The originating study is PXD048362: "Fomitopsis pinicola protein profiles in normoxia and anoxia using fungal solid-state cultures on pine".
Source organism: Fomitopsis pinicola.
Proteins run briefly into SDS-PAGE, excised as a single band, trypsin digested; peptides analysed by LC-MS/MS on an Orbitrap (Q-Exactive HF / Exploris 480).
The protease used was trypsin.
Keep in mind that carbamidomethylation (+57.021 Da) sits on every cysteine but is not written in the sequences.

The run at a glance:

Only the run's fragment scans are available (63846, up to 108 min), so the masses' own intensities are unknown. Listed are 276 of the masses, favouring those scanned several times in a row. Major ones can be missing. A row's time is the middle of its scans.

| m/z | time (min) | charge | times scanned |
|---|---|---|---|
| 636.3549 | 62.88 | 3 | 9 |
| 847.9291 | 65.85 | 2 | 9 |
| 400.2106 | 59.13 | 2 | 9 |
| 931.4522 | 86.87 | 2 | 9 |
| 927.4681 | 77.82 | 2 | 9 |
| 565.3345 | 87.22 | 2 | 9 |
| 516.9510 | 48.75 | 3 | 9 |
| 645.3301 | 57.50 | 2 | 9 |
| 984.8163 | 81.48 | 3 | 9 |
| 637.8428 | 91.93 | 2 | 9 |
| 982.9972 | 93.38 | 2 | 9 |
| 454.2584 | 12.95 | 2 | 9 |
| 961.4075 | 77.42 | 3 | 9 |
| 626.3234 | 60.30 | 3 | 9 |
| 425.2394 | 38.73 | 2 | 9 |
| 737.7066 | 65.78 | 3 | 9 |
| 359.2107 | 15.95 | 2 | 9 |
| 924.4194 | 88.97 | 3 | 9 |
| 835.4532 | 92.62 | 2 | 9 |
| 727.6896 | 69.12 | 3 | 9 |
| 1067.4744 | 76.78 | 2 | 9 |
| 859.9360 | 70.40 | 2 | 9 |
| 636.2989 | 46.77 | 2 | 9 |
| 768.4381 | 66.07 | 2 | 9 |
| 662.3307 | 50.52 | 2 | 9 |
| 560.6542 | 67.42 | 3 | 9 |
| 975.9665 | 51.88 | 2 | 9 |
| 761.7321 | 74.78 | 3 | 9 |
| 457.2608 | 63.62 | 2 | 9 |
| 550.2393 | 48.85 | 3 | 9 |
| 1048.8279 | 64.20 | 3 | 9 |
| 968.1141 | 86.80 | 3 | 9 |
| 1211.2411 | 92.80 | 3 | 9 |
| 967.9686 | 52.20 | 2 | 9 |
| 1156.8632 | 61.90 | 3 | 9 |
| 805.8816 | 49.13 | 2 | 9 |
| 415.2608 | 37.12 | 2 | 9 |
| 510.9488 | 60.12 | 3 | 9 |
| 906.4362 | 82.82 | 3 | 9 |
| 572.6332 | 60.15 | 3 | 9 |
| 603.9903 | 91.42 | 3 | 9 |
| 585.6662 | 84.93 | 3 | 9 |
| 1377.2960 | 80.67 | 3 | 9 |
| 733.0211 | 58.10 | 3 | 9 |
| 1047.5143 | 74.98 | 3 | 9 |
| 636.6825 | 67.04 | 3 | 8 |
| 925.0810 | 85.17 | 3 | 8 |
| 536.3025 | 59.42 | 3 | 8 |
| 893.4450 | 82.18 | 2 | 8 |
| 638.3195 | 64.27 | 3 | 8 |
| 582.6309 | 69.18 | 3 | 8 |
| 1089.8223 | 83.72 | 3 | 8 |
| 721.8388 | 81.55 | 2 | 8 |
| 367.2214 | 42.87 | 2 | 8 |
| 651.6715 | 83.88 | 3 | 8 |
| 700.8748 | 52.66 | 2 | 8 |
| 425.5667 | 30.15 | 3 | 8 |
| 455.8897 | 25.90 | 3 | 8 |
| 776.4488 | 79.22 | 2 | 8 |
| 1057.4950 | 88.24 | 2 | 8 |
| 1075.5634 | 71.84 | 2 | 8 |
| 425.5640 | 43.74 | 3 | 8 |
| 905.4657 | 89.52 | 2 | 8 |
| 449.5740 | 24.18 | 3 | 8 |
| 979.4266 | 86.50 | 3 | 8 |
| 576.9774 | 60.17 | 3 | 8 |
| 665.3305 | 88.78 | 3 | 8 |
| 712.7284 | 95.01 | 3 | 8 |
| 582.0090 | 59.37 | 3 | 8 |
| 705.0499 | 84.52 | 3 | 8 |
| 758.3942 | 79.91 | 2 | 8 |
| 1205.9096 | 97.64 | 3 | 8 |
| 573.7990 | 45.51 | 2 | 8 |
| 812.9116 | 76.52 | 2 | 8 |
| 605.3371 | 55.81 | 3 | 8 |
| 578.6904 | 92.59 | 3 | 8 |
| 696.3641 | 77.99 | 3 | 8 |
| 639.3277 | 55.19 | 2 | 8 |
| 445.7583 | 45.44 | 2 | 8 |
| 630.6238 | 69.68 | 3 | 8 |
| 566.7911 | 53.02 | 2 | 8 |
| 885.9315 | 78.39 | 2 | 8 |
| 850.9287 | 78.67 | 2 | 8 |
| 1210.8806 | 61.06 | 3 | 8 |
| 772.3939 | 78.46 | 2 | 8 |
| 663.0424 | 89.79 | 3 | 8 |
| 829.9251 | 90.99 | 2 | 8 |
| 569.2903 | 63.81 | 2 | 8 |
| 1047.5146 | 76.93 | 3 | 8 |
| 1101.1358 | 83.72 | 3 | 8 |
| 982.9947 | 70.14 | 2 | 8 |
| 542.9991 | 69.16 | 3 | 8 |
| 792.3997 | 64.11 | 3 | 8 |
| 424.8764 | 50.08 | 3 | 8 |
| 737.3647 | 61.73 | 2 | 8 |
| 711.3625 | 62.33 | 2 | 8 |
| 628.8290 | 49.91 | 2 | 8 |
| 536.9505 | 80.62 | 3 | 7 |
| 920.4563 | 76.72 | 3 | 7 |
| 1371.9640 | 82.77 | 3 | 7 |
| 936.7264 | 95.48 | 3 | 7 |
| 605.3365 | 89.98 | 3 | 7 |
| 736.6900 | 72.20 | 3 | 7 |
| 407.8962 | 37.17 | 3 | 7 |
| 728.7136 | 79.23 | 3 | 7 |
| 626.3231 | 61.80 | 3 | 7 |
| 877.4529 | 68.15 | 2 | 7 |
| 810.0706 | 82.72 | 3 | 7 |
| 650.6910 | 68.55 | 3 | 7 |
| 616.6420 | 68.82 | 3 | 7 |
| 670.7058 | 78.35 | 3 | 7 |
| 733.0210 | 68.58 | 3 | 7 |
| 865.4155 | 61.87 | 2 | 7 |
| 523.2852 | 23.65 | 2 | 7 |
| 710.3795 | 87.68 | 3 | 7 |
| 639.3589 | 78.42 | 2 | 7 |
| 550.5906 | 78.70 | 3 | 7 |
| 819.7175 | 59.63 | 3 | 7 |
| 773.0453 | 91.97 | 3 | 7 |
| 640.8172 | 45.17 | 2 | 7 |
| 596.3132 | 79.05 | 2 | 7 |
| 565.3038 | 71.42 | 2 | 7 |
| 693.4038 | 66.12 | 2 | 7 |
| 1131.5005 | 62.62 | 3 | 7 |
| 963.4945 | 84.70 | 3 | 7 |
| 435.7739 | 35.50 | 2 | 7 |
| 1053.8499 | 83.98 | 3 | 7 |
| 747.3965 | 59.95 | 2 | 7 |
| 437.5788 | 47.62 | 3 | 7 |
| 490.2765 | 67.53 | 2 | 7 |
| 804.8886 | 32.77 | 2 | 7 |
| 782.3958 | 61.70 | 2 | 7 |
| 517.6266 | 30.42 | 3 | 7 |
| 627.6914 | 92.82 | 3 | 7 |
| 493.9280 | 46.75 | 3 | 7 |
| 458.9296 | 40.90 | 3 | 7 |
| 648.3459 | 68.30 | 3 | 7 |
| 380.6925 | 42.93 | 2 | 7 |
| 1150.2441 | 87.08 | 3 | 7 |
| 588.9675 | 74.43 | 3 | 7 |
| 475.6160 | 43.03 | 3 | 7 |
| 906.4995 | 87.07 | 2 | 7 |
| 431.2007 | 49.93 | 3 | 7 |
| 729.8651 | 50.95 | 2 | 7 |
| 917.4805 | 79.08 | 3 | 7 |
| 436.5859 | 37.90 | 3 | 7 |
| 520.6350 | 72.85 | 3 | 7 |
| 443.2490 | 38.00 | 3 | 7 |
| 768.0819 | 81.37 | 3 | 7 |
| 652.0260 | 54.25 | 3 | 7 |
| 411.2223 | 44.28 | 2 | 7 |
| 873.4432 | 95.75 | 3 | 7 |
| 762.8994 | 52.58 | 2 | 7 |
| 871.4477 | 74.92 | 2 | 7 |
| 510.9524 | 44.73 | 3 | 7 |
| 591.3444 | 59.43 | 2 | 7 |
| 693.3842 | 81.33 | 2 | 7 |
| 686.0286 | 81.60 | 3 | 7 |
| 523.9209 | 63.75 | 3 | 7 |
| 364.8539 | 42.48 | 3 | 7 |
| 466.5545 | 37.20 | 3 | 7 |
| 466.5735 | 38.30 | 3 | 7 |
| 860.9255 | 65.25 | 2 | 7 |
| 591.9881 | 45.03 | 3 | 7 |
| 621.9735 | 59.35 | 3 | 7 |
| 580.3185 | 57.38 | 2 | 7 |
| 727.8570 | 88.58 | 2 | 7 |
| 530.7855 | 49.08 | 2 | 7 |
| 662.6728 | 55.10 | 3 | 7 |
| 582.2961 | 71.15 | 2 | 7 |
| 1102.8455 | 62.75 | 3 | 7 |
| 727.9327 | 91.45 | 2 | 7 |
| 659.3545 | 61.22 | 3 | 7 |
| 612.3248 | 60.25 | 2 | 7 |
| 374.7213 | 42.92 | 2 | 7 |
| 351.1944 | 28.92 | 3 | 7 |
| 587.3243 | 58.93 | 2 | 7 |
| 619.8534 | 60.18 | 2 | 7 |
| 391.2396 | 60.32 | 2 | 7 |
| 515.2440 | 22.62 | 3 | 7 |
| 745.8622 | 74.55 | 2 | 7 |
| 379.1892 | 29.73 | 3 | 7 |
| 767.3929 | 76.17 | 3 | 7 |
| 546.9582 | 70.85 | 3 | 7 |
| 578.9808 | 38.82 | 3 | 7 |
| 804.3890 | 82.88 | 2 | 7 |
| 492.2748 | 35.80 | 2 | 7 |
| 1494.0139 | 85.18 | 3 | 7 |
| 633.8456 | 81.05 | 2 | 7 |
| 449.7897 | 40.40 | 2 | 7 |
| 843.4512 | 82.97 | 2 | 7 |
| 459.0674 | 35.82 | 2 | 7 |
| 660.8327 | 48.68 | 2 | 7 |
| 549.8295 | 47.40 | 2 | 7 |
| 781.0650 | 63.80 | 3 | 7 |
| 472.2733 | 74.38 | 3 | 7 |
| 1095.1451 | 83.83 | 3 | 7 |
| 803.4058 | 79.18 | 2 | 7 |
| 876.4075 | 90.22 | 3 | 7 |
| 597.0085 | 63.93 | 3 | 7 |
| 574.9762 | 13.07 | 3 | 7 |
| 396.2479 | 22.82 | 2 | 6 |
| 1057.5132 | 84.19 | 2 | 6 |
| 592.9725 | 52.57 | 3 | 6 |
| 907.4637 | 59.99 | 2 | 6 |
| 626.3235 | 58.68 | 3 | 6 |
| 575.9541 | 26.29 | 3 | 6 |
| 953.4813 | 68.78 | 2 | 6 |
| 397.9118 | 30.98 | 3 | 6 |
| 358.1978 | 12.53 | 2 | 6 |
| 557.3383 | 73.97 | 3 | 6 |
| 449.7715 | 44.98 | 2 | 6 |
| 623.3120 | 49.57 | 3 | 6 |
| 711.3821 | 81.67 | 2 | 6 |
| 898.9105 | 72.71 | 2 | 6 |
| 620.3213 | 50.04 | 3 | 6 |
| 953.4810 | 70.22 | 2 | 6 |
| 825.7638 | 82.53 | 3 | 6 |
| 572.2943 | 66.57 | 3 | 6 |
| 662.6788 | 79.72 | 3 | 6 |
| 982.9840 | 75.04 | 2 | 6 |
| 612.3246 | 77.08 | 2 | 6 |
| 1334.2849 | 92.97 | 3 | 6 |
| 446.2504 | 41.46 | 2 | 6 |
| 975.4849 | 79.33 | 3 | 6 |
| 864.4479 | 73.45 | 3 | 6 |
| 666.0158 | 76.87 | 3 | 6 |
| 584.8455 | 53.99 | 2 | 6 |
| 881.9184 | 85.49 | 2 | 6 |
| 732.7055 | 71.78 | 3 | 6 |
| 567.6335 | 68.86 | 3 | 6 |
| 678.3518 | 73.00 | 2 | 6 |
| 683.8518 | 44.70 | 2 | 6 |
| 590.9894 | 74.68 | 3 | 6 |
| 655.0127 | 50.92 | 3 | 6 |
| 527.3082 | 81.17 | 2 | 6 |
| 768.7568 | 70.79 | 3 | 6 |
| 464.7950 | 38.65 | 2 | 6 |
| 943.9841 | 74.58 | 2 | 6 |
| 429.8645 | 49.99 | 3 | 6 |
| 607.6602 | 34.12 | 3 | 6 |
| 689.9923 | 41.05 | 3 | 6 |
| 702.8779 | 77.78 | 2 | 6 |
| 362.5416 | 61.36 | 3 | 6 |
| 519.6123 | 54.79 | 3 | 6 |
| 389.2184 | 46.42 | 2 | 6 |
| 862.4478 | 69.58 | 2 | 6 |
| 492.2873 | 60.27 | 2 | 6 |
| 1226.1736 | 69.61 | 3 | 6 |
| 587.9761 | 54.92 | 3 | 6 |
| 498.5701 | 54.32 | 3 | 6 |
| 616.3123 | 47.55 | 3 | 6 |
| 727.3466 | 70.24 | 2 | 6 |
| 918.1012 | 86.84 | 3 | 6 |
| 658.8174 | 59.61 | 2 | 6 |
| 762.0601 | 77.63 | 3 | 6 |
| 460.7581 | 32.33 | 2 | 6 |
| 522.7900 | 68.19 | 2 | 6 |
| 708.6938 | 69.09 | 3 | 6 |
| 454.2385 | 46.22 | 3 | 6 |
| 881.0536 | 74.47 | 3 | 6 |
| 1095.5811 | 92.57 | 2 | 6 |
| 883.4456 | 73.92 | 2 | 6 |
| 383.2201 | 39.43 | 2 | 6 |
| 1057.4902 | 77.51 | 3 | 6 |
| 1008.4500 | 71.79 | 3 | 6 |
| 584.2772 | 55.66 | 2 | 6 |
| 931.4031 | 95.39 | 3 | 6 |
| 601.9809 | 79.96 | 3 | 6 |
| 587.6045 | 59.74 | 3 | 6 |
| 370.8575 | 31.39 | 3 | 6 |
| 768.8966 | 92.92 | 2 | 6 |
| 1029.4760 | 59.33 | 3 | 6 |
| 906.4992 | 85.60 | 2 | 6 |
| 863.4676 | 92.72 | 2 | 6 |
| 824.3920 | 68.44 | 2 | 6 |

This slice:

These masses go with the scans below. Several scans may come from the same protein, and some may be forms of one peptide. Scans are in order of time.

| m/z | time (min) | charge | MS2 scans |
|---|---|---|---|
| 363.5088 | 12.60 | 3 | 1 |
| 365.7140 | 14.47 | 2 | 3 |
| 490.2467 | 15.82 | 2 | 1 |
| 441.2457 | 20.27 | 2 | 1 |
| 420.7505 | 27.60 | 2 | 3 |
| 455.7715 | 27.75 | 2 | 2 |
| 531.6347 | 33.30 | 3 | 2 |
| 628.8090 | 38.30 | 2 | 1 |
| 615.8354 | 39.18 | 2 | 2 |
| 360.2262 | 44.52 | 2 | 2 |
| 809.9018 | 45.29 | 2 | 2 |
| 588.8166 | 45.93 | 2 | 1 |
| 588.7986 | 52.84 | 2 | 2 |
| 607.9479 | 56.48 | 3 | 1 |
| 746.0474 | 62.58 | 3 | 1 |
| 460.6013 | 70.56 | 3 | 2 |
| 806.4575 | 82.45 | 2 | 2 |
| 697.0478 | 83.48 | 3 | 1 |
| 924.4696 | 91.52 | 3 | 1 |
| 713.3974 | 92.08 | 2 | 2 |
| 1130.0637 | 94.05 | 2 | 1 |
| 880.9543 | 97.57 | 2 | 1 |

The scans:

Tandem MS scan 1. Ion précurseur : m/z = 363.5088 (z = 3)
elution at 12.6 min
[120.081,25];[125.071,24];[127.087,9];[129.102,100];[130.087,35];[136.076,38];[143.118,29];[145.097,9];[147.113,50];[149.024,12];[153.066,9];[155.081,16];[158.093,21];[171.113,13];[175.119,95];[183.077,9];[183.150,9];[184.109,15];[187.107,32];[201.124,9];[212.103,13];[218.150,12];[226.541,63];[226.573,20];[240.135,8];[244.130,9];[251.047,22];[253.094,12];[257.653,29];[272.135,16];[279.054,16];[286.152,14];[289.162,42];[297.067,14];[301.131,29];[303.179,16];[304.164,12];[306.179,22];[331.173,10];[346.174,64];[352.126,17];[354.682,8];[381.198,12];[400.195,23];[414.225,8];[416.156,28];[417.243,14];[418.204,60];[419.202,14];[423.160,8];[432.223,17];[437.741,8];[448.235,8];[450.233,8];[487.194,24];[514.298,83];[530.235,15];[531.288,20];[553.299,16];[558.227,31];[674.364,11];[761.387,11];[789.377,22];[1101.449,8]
Ion assignments:
  175.119 y1 +R
  289.162 y2 +N
  418.204 y3 +E
  531.288 y4 +L
  301.131 b2 +YH
  416.156 b3 +D
  487.194 b4 +A
  558.227 b5 +A
  158.093 y1-NH3
  272.135 y2-NH3
  400.195 y3-H2O
  530.235 a5
  136.076 immonium Y
Match: YHDAALENR
Posterior probability: 0.99
From: Enoyl reductase (ER) domain-containing protein (FOMPIDRAFT_1168623, S8DW86, Fomitopsis schrenkii)

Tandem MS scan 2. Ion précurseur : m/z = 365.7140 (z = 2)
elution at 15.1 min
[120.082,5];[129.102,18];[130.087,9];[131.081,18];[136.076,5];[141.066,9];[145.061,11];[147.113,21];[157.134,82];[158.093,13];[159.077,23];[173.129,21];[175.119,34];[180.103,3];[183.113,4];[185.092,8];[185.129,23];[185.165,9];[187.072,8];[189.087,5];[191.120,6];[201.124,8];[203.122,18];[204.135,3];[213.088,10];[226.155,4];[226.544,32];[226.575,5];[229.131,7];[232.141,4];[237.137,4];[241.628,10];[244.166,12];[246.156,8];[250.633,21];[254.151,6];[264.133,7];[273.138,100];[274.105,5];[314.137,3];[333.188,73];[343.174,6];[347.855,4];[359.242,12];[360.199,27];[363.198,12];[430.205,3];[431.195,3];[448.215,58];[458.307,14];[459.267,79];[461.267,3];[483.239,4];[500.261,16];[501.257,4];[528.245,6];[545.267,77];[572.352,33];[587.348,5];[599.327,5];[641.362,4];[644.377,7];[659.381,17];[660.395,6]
Ion assignments:
  175.119 y1 +R
  246.156 y2 +A
  360.199 y3 +N
  459.267 y4 +V
  572.352 y5 +I
  659.381 y6 +S
  159.077 b2 +AS
  158.093 y1-NH3
  229.131 y2-NH3
  343.174 y3-NH3
  141.066 b2-H2O
  254.151 b3-H2O
  131.081 a2
  244.166 a3
Match: ASIVNAR
Posterior probability: 0.99
From: Enoyl reductase (ER) domain-containing protein (FOMPIDRAFT_1168623, S8DW86, Fomitopsis schrenkii)

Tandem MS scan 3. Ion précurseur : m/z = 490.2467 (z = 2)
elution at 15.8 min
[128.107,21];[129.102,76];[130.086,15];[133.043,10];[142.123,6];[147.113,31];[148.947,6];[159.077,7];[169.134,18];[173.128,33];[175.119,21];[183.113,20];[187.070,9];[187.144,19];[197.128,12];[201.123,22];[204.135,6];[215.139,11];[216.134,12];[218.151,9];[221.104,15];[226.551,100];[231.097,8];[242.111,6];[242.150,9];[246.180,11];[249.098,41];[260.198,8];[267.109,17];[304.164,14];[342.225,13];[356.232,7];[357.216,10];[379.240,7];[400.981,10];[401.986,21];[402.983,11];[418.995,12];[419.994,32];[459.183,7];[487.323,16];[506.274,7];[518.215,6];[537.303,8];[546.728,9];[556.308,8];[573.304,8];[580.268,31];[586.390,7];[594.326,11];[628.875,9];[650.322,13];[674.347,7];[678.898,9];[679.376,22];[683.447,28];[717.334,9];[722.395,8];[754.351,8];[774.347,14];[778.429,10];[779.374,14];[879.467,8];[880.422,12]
Ion assignments:
  175.119 y1 +R
  506.274 y4 +PYA
  650.322 y6 +GS
  779.374 y7 +E
  880.422 y8 +T
  201.123 b2 +VT
  183.113 b2-H2O
  173.128 a2
Match: VTEGSPYAR
Posterior probability: 0.85
From: RNA helicase (FOMPIDRAFT_135412, S8ELN3, Fomitopsis schrenkii)

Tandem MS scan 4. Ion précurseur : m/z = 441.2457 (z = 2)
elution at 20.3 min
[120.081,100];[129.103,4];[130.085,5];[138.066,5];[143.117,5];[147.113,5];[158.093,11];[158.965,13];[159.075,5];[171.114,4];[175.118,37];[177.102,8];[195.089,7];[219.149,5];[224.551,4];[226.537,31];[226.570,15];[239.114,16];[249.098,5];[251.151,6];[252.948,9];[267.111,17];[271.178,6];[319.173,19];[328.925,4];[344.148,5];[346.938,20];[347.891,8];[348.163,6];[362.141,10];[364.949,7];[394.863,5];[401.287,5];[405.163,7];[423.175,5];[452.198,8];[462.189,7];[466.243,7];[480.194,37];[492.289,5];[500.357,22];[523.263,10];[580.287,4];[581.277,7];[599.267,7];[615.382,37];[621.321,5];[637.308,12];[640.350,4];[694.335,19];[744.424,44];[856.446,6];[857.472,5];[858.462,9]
Ion assignments:
  175.118 y1 +R
  401.287 y3 +LL
  500.357 y4 +V
  615.382 y5 +D
  744.424 y6 +E
  267.111 b2 +HE
  158.093 y1-NH3
  271.178 y2-NH3
  249.098 b2-H2O
  239.114 a2
Match: HEDVLLR
Posterior probability: 0.99
From: RNA helicase (FOMPIDRAFT_1045103, S8EL22, Fomitopsis schrenkii)
Probably co-isolated: HGGGGGGFGGGGFGSR [z=3] - b2 195.089, y3 319.173, b6 423.175, y4 466.243, b7 480.194, y5 523.263, y6 580.287, y7 637.308

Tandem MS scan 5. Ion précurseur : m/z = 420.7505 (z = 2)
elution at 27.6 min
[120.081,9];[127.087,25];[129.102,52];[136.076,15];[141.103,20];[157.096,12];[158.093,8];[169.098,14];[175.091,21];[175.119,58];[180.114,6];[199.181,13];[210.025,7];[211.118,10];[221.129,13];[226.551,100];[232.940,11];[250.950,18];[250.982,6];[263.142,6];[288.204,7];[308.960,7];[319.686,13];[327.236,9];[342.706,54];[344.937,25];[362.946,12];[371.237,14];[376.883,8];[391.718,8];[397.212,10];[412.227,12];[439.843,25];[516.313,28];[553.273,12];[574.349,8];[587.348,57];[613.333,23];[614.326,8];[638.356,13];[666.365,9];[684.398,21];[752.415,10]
Ion assignments:
  175.119 y1 +R
  288.204 y2 +I
  516.313 y4 +EV
  587.348 y5 +A
  684.398 y6 +P
  342.706 y6 2+
  157.096 b2 +GV
  158.093 y1-NH3
  129.102 a2
Match: GVPAEVIR
Posterior probability: 0.85
From: RNA helicase (FOMPIDRAFT_1045103, S8EL22, Fomitopsis schrenkii)

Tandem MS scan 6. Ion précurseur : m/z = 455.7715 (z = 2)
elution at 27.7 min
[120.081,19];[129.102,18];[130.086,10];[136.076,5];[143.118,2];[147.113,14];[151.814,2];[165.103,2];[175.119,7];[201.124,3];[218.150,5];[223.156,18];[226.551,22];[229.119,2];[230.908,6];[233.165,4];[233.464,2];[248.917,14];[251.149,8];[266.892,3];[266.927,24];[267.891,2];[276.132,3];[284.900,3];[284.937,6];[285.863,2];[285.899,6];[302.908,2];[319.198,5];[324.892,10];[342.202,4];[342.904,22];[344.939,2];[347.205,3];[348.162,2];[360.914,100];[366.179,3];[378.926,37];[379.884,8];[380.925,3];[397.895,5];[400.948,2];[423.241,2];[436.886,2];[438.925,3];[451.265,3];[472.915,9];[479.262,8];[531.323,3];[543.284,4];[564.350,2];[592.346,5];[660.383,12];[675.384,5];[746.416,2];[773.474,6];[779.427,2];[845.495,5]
Ion assignments:
  147.113 y1 +K
  218.150 y2 +A
  319.198 y3 +T
  660.383 y6 +DLL
  773.474 y7 +I
  251.149 b2 +HI
  366.179 b3 +D
  479.262 b4 +L
  592.346 b5 +L
  347.205 b6 2+ +T
  129.102 y1-H2O
  130.086 y1-NH3
  201.124 y2-NH3
  348.162 b3-H2O
  675.384 b6-H2O
  746.416 b7-H2O
  223.156 a2
  451.265 a4
  564.350 a5
  342.202 int(IDL)
Match: HIDLLTAK
Posterior probability: 0.99
From: type I protein arginine methyltransferase (DAEQUDRAFT_723257, A0A165SJK9, Daedalea quercina)

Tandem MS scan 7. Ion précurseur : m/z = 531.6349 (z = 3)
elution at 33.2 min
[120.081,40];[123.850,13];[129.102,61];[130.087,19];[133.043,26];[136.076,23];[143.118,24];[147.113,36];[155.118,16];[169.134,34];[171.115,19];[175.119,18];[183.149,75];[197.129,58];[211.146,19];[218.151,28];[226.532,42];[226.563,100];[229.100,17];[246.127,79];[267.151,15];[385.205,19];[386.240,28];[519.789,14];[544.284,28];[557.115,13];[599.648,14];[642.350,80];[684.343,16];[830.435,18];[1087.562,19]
Ion assignments:
  147.113 y1 +K
  218.151 y2 +A
  386.240 y4 +PA
  830.435 y8
  1087.562 y10 +KE
  544.284 y10 2+
  642.350 y12 2+ +PV
  197.129 b2 +VP
  129.102 y1-H2O
  130.087 y1-NH3
  169.134 a2
Match: VPIPVKESVEEPAAK
Posterior probability: 0.99
From: RNA helicase (FOMPIDRAFT_1045103, S8EL22, Fomitopsis schrenkii)

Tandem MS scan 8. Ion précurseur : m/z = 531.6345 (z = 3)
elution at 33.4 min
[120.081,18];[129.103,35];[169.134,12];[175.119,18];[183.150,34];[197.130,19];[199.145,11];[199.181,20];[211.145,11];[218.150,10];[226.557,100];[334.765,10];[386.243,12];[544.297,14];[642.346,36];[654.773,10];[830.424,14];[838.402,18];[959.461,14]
The same precursor as scan 7 and at about the same time. Shared peaks include scan 7's b2, y2, y4, y8 and y12 2+.
Ion assignments:
  218.150 y2 +AK
  386.243 y4 +PA
  830.424 y8
  959.461 y9 +E
  642.346 y12 2+ +PVK
  197.130 b2 +VP
  129.103 y1-H2O
  169.134 a2
Match: VPIPVKESVEEPAAK
Posterior probability: 0.90
From: RNA helicase (FOMPIDRAFT_1045103, S8EL22, Fomitopsis schrenkii)

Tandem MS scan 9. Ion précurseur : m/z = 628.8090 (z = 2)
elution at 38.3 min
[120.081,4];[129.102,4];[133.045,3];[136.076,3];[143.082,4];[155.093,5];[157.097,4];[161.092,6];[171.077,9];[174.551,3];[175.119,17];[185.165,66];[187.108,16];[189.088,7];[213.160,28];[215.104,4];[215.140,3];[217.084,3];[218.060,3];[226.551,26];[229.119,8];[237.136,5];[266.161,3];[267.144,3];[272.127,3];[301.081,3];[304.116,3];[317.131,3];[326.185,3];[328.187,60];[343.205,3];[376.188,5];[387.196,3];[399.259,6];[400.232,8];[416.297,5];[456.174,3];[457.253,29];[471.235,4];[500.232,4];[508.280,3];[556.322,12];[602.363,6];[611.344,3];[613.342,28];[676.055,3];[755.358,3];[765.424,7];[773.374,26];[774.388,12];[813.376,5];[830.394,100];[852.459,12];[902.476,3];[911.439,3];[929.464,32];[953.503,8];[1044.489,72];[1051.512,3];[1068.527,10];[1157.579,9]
Ion assignments:
  175.119 y1 +R
  602.363 y5
  765.424 y6 +Y
  852.459 y7 +S
  953.503 y8 +T
  1068.527 y9 +D
  189.088 b2 +ST
  304.116 b3 +D
  1051.512 y9-NH3
  171.077 b2-H2O
  161.092 a2
  136.076 immonium Y
Match: STDTSYTNLVR
Posterior probability: 0.90
From: RNA helicase (FOMPIDRAFT_1045103, S8EL22, Fomitopsis schrenkii)
Probably co-isolated: VLDVGCGVGGPAR [z=2] - b2 213.160, b3 328.187, y4 400.232, y5 457.253, y6 556.322, y7 613.342, y8 773.374, y9 830.394, y10 929.464, y11 1044.489, y12 1157.579

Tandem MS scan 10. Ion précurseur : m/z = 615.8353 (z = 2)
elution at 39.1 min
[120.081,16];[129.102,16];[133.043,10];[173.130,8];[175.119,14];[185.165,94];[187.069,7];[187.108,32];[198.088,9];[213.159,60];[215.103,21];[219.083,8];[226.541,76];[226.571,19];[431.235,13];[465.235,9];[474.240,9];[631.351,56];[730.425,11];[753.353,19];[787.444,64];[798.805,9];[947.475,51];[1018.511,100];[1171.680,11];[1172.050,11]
Ion assignments:
  175.119 y1 +R
  431.235 y4 +ANA
  631.351 y6 +SL
  730.425 y7 +V
  787.444 y8 +G
  947.475 y9 +C
  474.240 y9 2+
  1018.511 y10 +A
  213.159 b2 +IV
  465.235 y9-H2O 2+
  185.165 a2
  187.108 int(VS)
  133.043 immonium C(cam)
Match: IVACGVSLANAR
Posterior probability: 0.99
From: RNA helicase (FOMPIDRAFT_1045103, S8EL22, Fomitopsis schrenkii)

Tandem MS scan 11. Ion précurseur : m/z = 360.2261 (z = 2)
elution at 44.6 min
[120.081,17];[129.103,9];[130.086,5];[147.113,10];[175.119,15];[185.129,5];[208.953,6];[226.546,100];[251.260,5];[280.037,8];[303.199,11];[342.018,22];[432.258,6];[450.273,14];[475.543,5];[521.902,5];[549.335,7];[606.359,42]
Ion assignments:
  147.113 y1 +K
  303.199 y3 +GV
  450.273 y4 +F
  549.335 y5 +V
  606.359 y6 +G
  129.103 y1-H2O
  130.086 y1-NH3
  432.258 y4-H2O
  120.081 immonium F
Match: LGVFGVK
Posterior probability: 0.99
From: RNA helicase (FOMPIDRAFT_1045103, S8EL22, Fomitopsis schrenkii)

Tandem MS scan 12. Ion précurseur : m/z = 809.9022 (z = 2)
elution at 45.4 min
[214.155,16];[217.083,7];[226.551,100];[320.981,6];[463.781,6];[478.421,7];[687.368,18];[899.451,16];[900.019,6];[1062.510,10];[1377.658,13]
Ion assignments:
  687.368 y7
  899.451 y9 +PD
  1062.510 y10 +Y
  1377.658 y13 +SEV
  214.155 a2
Match: QISEVYPDPATAAEK
Posterior probability: 0.90
From: RNA helicase (FOMPIDRAFT_1045103, S8EL22, Fomitopsis schrenkii)

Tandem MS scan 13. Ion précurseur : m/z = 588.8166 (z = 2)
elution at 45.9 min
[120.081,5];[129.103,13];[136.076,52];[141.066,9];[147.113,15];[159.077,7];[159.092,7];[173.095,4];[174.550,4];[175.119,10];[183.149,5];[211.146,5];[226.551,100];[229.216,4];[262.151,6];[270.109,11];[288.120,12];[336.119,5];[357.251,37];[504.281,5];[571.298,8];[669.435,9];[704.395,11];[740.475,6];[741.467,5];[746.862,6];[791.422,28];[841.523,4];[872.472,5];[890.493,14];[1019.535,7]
Ion assignments:
  147.113 y1 +K
  357.251 y3 +PI
  669.435 y7
  740.475 y8 +A
  841.523 y9 +T
  336.119 b3 +GDY
  129.103 y1-H2O
  136.076 immonium Y
Match: GDYTAGAAIPIK
Posterior probability: 0.90
From: RNA helicase (FOMPIDRAFT_1045103, S8EL22, Fomitopsis schrenkii)

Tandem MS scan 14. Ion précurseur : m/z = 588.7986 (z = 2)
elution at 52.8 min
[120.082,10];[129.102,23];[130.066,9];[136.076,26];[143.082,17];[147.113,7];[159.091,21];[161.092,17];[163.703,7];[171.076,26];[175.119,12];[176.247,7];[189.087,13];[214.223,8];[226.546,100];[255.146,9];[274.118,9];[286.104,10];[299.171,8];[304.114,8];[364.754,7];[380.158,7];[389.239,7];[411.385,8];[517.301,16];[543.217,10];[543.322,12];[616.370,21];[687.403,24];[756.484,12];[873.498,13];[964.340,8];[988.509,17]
Ion assignments:
  147.113 y1 +K
  389.239 y3 +LE
  517.301 y4 +Q
  616.370 y5 +V
  687.403 y6 +A
  873.498 y7 +W
  988.509 y8 +D
  189.087 b2 +ST
  304.114 b3 +D
  129.102 y1-H2O
  171.076 b2-H2O
  286.104 b3-H2O
  543.217 b5-H2O
  161.092 a2
  299.171 int(AVQ)
  159.091 immonium W
Match: STDWAVQLEK
Posterior probability: 0.99
From: Enoyl reductase (ER) domain-containing protein (FOMPIDRAFT_1168623, S8DW86, Fomitopsis schrenkii)

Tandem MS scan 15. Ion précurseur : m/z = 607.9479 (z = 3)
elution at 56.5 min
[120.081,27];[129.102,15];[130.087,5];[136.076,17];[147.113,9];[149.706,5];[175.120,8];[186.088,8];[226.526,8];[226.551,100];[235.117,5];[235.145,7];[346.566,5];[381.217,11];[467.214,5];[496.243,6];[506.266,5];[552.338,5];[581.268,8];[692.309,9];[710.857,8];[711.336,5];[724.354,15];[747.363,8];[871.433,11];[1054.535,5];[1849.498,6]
Ion assignments:
  147.113 y1 +K
  381.217 y3 +SF
  496.243 y4 +D
  724.354 y6 +DL
  871.433 y7 +F
  692.309 b5
  129.102 y1-H2O
  130.087 y1-NH3
  467.214 b8-H2O 2+
  120.081 immonium F
  136.076 immonium Y
Match: YRDEQTGTFDLDSFK
Posterior probability: 0.90
From: RNA helicase (FOMPIDRAFT_1045103, S8EL22, Fomitopsis schrenkii)

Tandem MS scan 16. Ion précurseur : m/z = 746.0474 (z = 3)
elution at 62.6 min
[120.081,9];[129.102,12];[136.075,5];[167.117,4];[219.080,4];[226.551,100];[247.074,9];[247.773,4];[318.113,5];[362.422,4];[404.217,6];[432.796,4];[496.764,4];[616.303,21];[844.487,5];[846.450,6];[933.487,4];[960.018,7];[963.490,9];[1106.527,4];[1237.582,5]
Ion assignments:
  404.217 y4
  616.303 y6 +PD
  960.018 y17 2+
  247.074 b2 +DM
  318.113 b3 +A
  219.080 a2
  120.081 immonium F
Match: DMAIDKETITQFVKPDGATR
Posterior probability: 0.60
From: RNA helicase (FOMPIDRAFT_1045103, S8EL22, Fomitopsis schrenkii), if the peptide is right

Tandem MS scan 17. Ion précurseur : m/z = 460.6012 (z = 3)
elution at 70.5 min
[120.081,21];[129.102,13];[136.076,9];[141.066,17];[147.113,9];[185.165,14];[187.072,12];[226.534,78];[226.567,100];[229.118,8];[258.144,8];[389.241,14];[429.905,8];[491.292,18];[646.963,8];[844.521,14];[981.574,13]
Ion assignments:
  147.113 y1 +K
  389.241 y3 +LE
  844.521 y8
  981.574 y9 +H
  491.292 y9 2+
  187.072 b2 +AD
  129.102 y1-H2O
  258.144 y2-H2O
Match: ADIVHTAAVLLEK
Posterior probability: 0.90
From: RNA helicase (FOMPIDRAFT_1045103, S8EL22, Fomitopsis schrenkii)

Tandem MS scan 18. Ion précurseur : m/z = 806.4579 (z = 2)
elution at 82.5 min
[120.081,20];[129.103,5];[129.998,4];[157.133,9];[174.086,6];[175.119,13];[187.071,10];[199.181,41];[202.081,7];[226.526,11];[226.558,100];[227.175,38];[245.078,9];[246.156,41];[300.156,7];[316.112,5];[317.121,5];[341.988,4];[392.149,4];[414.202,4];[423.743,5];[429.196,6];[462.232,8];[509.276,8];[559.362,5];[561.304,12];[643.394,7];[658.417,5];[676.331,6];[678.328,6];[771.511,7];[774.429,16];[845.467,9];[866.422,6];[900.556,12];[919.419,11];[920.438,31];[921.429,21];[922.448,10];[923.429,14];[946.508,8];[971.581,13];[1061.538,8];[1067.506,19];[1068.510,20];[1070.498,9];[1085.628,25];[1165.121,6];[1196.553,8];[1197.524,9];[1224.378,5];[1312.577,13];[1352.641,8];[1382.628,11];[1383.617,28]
Ion assignments:
  175.119 y1 +R
  559.362 y5
  658.417 y6 +V
  771.511 y7 +I
  900.556 y8 +E
  971.581 y9 +A
  1085.628 y10 +N
  300.156 b3 +LAD
  414.202 b4 +N
  509.276 b5-H2O
  157.133 a2
Match: LADNLNAEIVLGTIR
Posterior probability: 0.90
From: RNA helicase (FOMPIDRAFT_1045103, S8EL22, Fomitopsis schrenkii)
Probably co-isolated: NSPFAGDHVAAGSFDTAMQLLNR [z=3] - b2 202.081, y5 643.394, y6 774.429, y7 845.467, y9 1061.538

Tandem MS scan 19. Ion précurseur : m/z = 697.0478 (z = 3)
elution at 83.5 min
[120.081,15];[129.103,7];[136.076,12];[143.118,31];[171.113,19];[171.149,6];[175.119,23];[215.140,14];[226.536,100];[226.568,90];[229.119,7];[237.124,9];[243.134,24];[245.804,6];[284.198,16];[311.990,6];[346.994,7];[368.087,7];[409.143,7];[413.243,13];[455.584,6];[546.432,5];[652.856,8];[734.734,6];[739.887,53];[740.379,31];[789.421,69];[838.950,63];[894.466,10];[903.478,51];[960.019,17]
Ion assignments:
  175.119 y1 +R
  652.856 y11 2+
  739.887 y13 2+ +SS
  789.421 y14 2+ +V
  838.950 y15 2+ +V
  903.478 y16 2+ +E
  960.019 y17 2+ +L
  171.113 b2 +GL
  284.198 b3 +L
  413.243 b4 +E
  894.466 y16-H2O 2+
  143.118 a2
  215.140 int(LE-CO)
  229.119 int(EV)
  243.134 int(LE)
  120.081 immonium F
Match: GLLEVVSSSAEFESIPIRR
Posterior probability: 0.90
From: RNA helicase (FOMPIDRAFT_1045103, S8EL22, Fomitopsis schrenkii)

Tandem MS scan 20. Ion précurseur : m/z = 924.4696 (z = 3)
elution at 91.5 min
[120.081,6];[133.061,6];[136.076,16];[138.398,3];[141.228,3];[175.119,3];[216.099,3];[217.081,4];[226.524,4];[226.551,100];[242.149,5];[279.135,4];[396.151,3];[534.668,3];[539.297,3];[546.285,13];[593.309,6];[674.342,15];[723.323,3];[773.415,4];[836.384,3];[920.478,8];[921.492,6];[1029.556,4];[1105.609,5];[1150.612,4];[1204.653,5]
Ion assignments:
  546.285 y6
  674.342 y8 +GA
  773.415 y9 +V
  920.478 y10 +F
  242.149 b2 +IQ
  1029.556 b9
  120.081 immonium F
  136.076 immonium Y
Match: IQTQVFQALYTTDENVFVGAPTGSGK
Posterior probability: 0.60
From: RNA helicase (FOMPIDRAFT_1045103, S8EL22, Fomitopsis schrenkii), if the peptide is right

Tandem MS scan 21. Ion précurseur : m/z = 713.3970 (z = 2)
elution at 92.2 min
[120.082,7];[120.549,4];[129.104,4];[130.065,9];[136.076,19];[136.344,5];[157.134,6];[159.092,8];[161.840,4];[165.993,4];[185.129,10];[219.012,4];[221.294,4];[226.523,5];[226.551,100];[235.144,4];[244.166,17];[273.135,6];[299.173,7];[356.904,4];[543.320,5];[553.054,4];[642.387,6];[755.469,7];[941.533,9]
Ion assignments:
  244.166 y2 +PK
  543.320 y5 +IGE
  642.387 y6 +V
  755.469 y7 +I
  941.533 y8 +W
  185.129 b2 +LA
  299.173 b3 +N
  129.104 y1-H2O
  157.134 a2
  159.092 immonium W
Match: LANWWIVIGEPK
Posterior probability: 0.99
From: RNA helicase (FOMPIDRAFT_1045103, S8EL22, Fomitopsis schrenkii)

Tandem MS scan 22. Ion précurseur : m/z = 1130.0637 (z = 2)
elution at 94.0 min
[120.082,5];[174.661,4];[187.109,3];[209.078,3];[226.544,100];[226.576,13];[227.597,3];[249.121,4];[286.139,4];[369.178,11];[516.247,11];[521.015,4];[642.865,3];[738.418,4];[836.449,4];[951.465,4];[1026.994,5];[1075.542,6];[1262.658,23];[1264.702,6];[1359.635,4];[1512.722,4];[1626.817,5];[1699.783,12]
Ion assignments:
  836.449 y7
  1262.658 y11
  286.139 b3 +DVA
  369.178 b4-H2O
  516.247 b5-H2O
  187.109 a2
  120.082 immonium F
Match: DVATFVNSYPTLDVNYELAK
Posterior probability: 0.90
From: RNA helicase (FOMPIDRAFT_1045103, S8EL22, Fomitopsis schrenkii)

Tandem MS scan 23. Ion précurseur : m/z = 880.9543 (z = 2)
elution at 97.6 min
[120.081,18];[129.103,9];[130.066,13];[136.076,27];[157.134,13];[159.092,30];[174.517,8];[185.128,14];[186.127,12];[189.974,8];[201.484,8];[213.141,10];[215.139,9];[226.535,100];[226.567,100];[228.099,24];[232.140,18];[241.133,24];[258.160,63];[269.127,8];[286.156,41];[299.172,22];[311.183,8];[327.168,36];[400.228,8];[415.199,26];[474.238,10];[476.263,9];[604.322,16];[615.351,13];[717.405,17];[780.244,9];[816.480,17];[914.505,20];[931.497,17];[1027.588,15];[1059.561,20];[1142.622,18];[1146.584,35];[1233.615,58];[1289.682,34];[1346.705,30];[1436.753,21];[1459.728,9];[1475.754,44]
Ion assignments:
  232.140 y2 +GR
  476.263 y4 +ML
  604.322 y5 +Q
  717.405 y6 +L
  816.480 y7 +V
  931.497 y8 +D
  1059.561 y9 +Q
  1146.584 y10 +S
  1233.615 y11 +S
  1346.705 y12 +L
  1475.754 y13 +E
  286.156 b2 +WV
  415.199 b3 +E
  400.228 y7-NH3 2+
  258.160 a2
  159.092 immonium W
Match: WVELSSQDVLQMLGR
Posterior probability: 0.99
From: RNA helicase (FOMPIDRAFT_1045103, S8EL22, Fomitopsis schrenkii)

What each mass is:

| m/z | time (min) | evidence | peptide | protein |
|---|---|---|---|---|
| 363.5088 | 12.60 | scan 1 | YHDAALENR | Enoyl reductase (ER) domain-containing protein (S8DW86) |
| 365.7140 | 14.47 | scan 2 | ASIVNAR | Enoyl reductase (ER) domain-containing protein (S8DW86) |
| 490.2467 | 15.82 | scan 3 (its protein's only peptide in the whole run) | VTEGSPYAR | RNA helicase (S8ELN3) (rests on one peptide) |
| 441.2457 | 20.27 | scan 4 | HEDVLLR | RNA helicase (S8EL22) |
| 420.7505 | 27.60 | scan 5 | GVPAEVIR | RNA helicase (S8EL22) |
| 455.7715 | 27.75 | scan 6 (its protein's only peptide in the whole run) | HIDLLTAK | type I protein arginine methyltransferase (A0A165SJK9) (rests on one peptide) |
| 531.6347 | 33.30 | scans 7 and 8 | VPIPVKESVEEPAAK | RNA helicase (S8EL22) |
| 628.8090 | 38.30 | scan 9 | STDTSYTNLVR | RNA helicase (S8EL22) |
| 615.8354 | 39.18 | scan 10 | IVACGVSLANAR | RNA helicase (S8EL22) |
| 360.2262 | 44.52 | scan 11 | LGVFGVK | RNA helicase (S8EL22) |
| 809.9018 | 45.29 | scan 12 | QISEVYPDPATAAEK | RNA helicase (S8EL22) |
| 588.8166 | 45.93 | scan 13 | GDYTAGAAIPIK | RNA helicase (S8EL22) |
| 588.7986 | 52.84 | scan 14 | STDWAVQLEK | Enoyl reductase (ER) domain-containing protein (S8DW86) |
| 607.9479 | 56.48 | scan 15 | YRDEQTGTFDLDSFK | RNA helicase (S8EL22) |
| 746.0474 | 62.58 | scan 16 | DMAIDKETITQFVKPDGATR (uncertain) | RNA helicase (S8EL22), if the peptide is right |
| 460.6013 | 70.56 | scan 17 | ADIVHTAAVLLEK | RNA helicase (S8EL22) |
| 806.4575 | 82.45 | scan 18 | LADNLNAEIVLGTIR | RNA helicase (S8EL22) |
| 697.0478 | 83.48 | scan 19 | GLLEVVSSSAEFESIPIRR | RNA helicase (S8EL22) |
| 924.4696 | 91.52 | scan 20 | IQTQVFQALYTTDENVFVGAPTGSGK (uncertain) | RNA helicase (S8EL22), if the peptide is right |
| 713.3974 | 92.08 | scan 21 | LANWWIVIGEPK | RNA helicase (S8EL22) |
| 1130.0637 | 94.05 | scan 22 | DVATFVNSYPTLDVNYELAK | RNA helicase (S8EL22) |
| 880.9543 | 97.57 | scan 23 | WVELSSQDVLQMLGR | RNA helicase (S8EL22) |

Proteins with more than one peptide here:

- Scans 1, 2 and 14: 3 peptides of Enoyl reductase (ER) domain-containing protein (FOMPIDRAFT_1168623, S8DW86, Fomitopsis schrenkii). These scans cover residues 24-32, 165-171 and 228-237 of its 367 residues.
- Scans 4, 5, 7, 8, 9, 10, 11, 12, 13, 15, 17, 18, 19, 21, 22 and 23: 15 peptides of RNA helicase (FOMPIDRAFT_1045103, S8EL22, Fomitopsis schrenkii). These scans cover residues 294-308, 539-553, 575-581, 616-626, 857-871, 913-927, 970-982, 1060-1074, 1150-1157, 1504-1515, 1862-1887, 2023-2054 and 2082-2093 of its 2165 residues. Scans 16 and 20 may belong here too.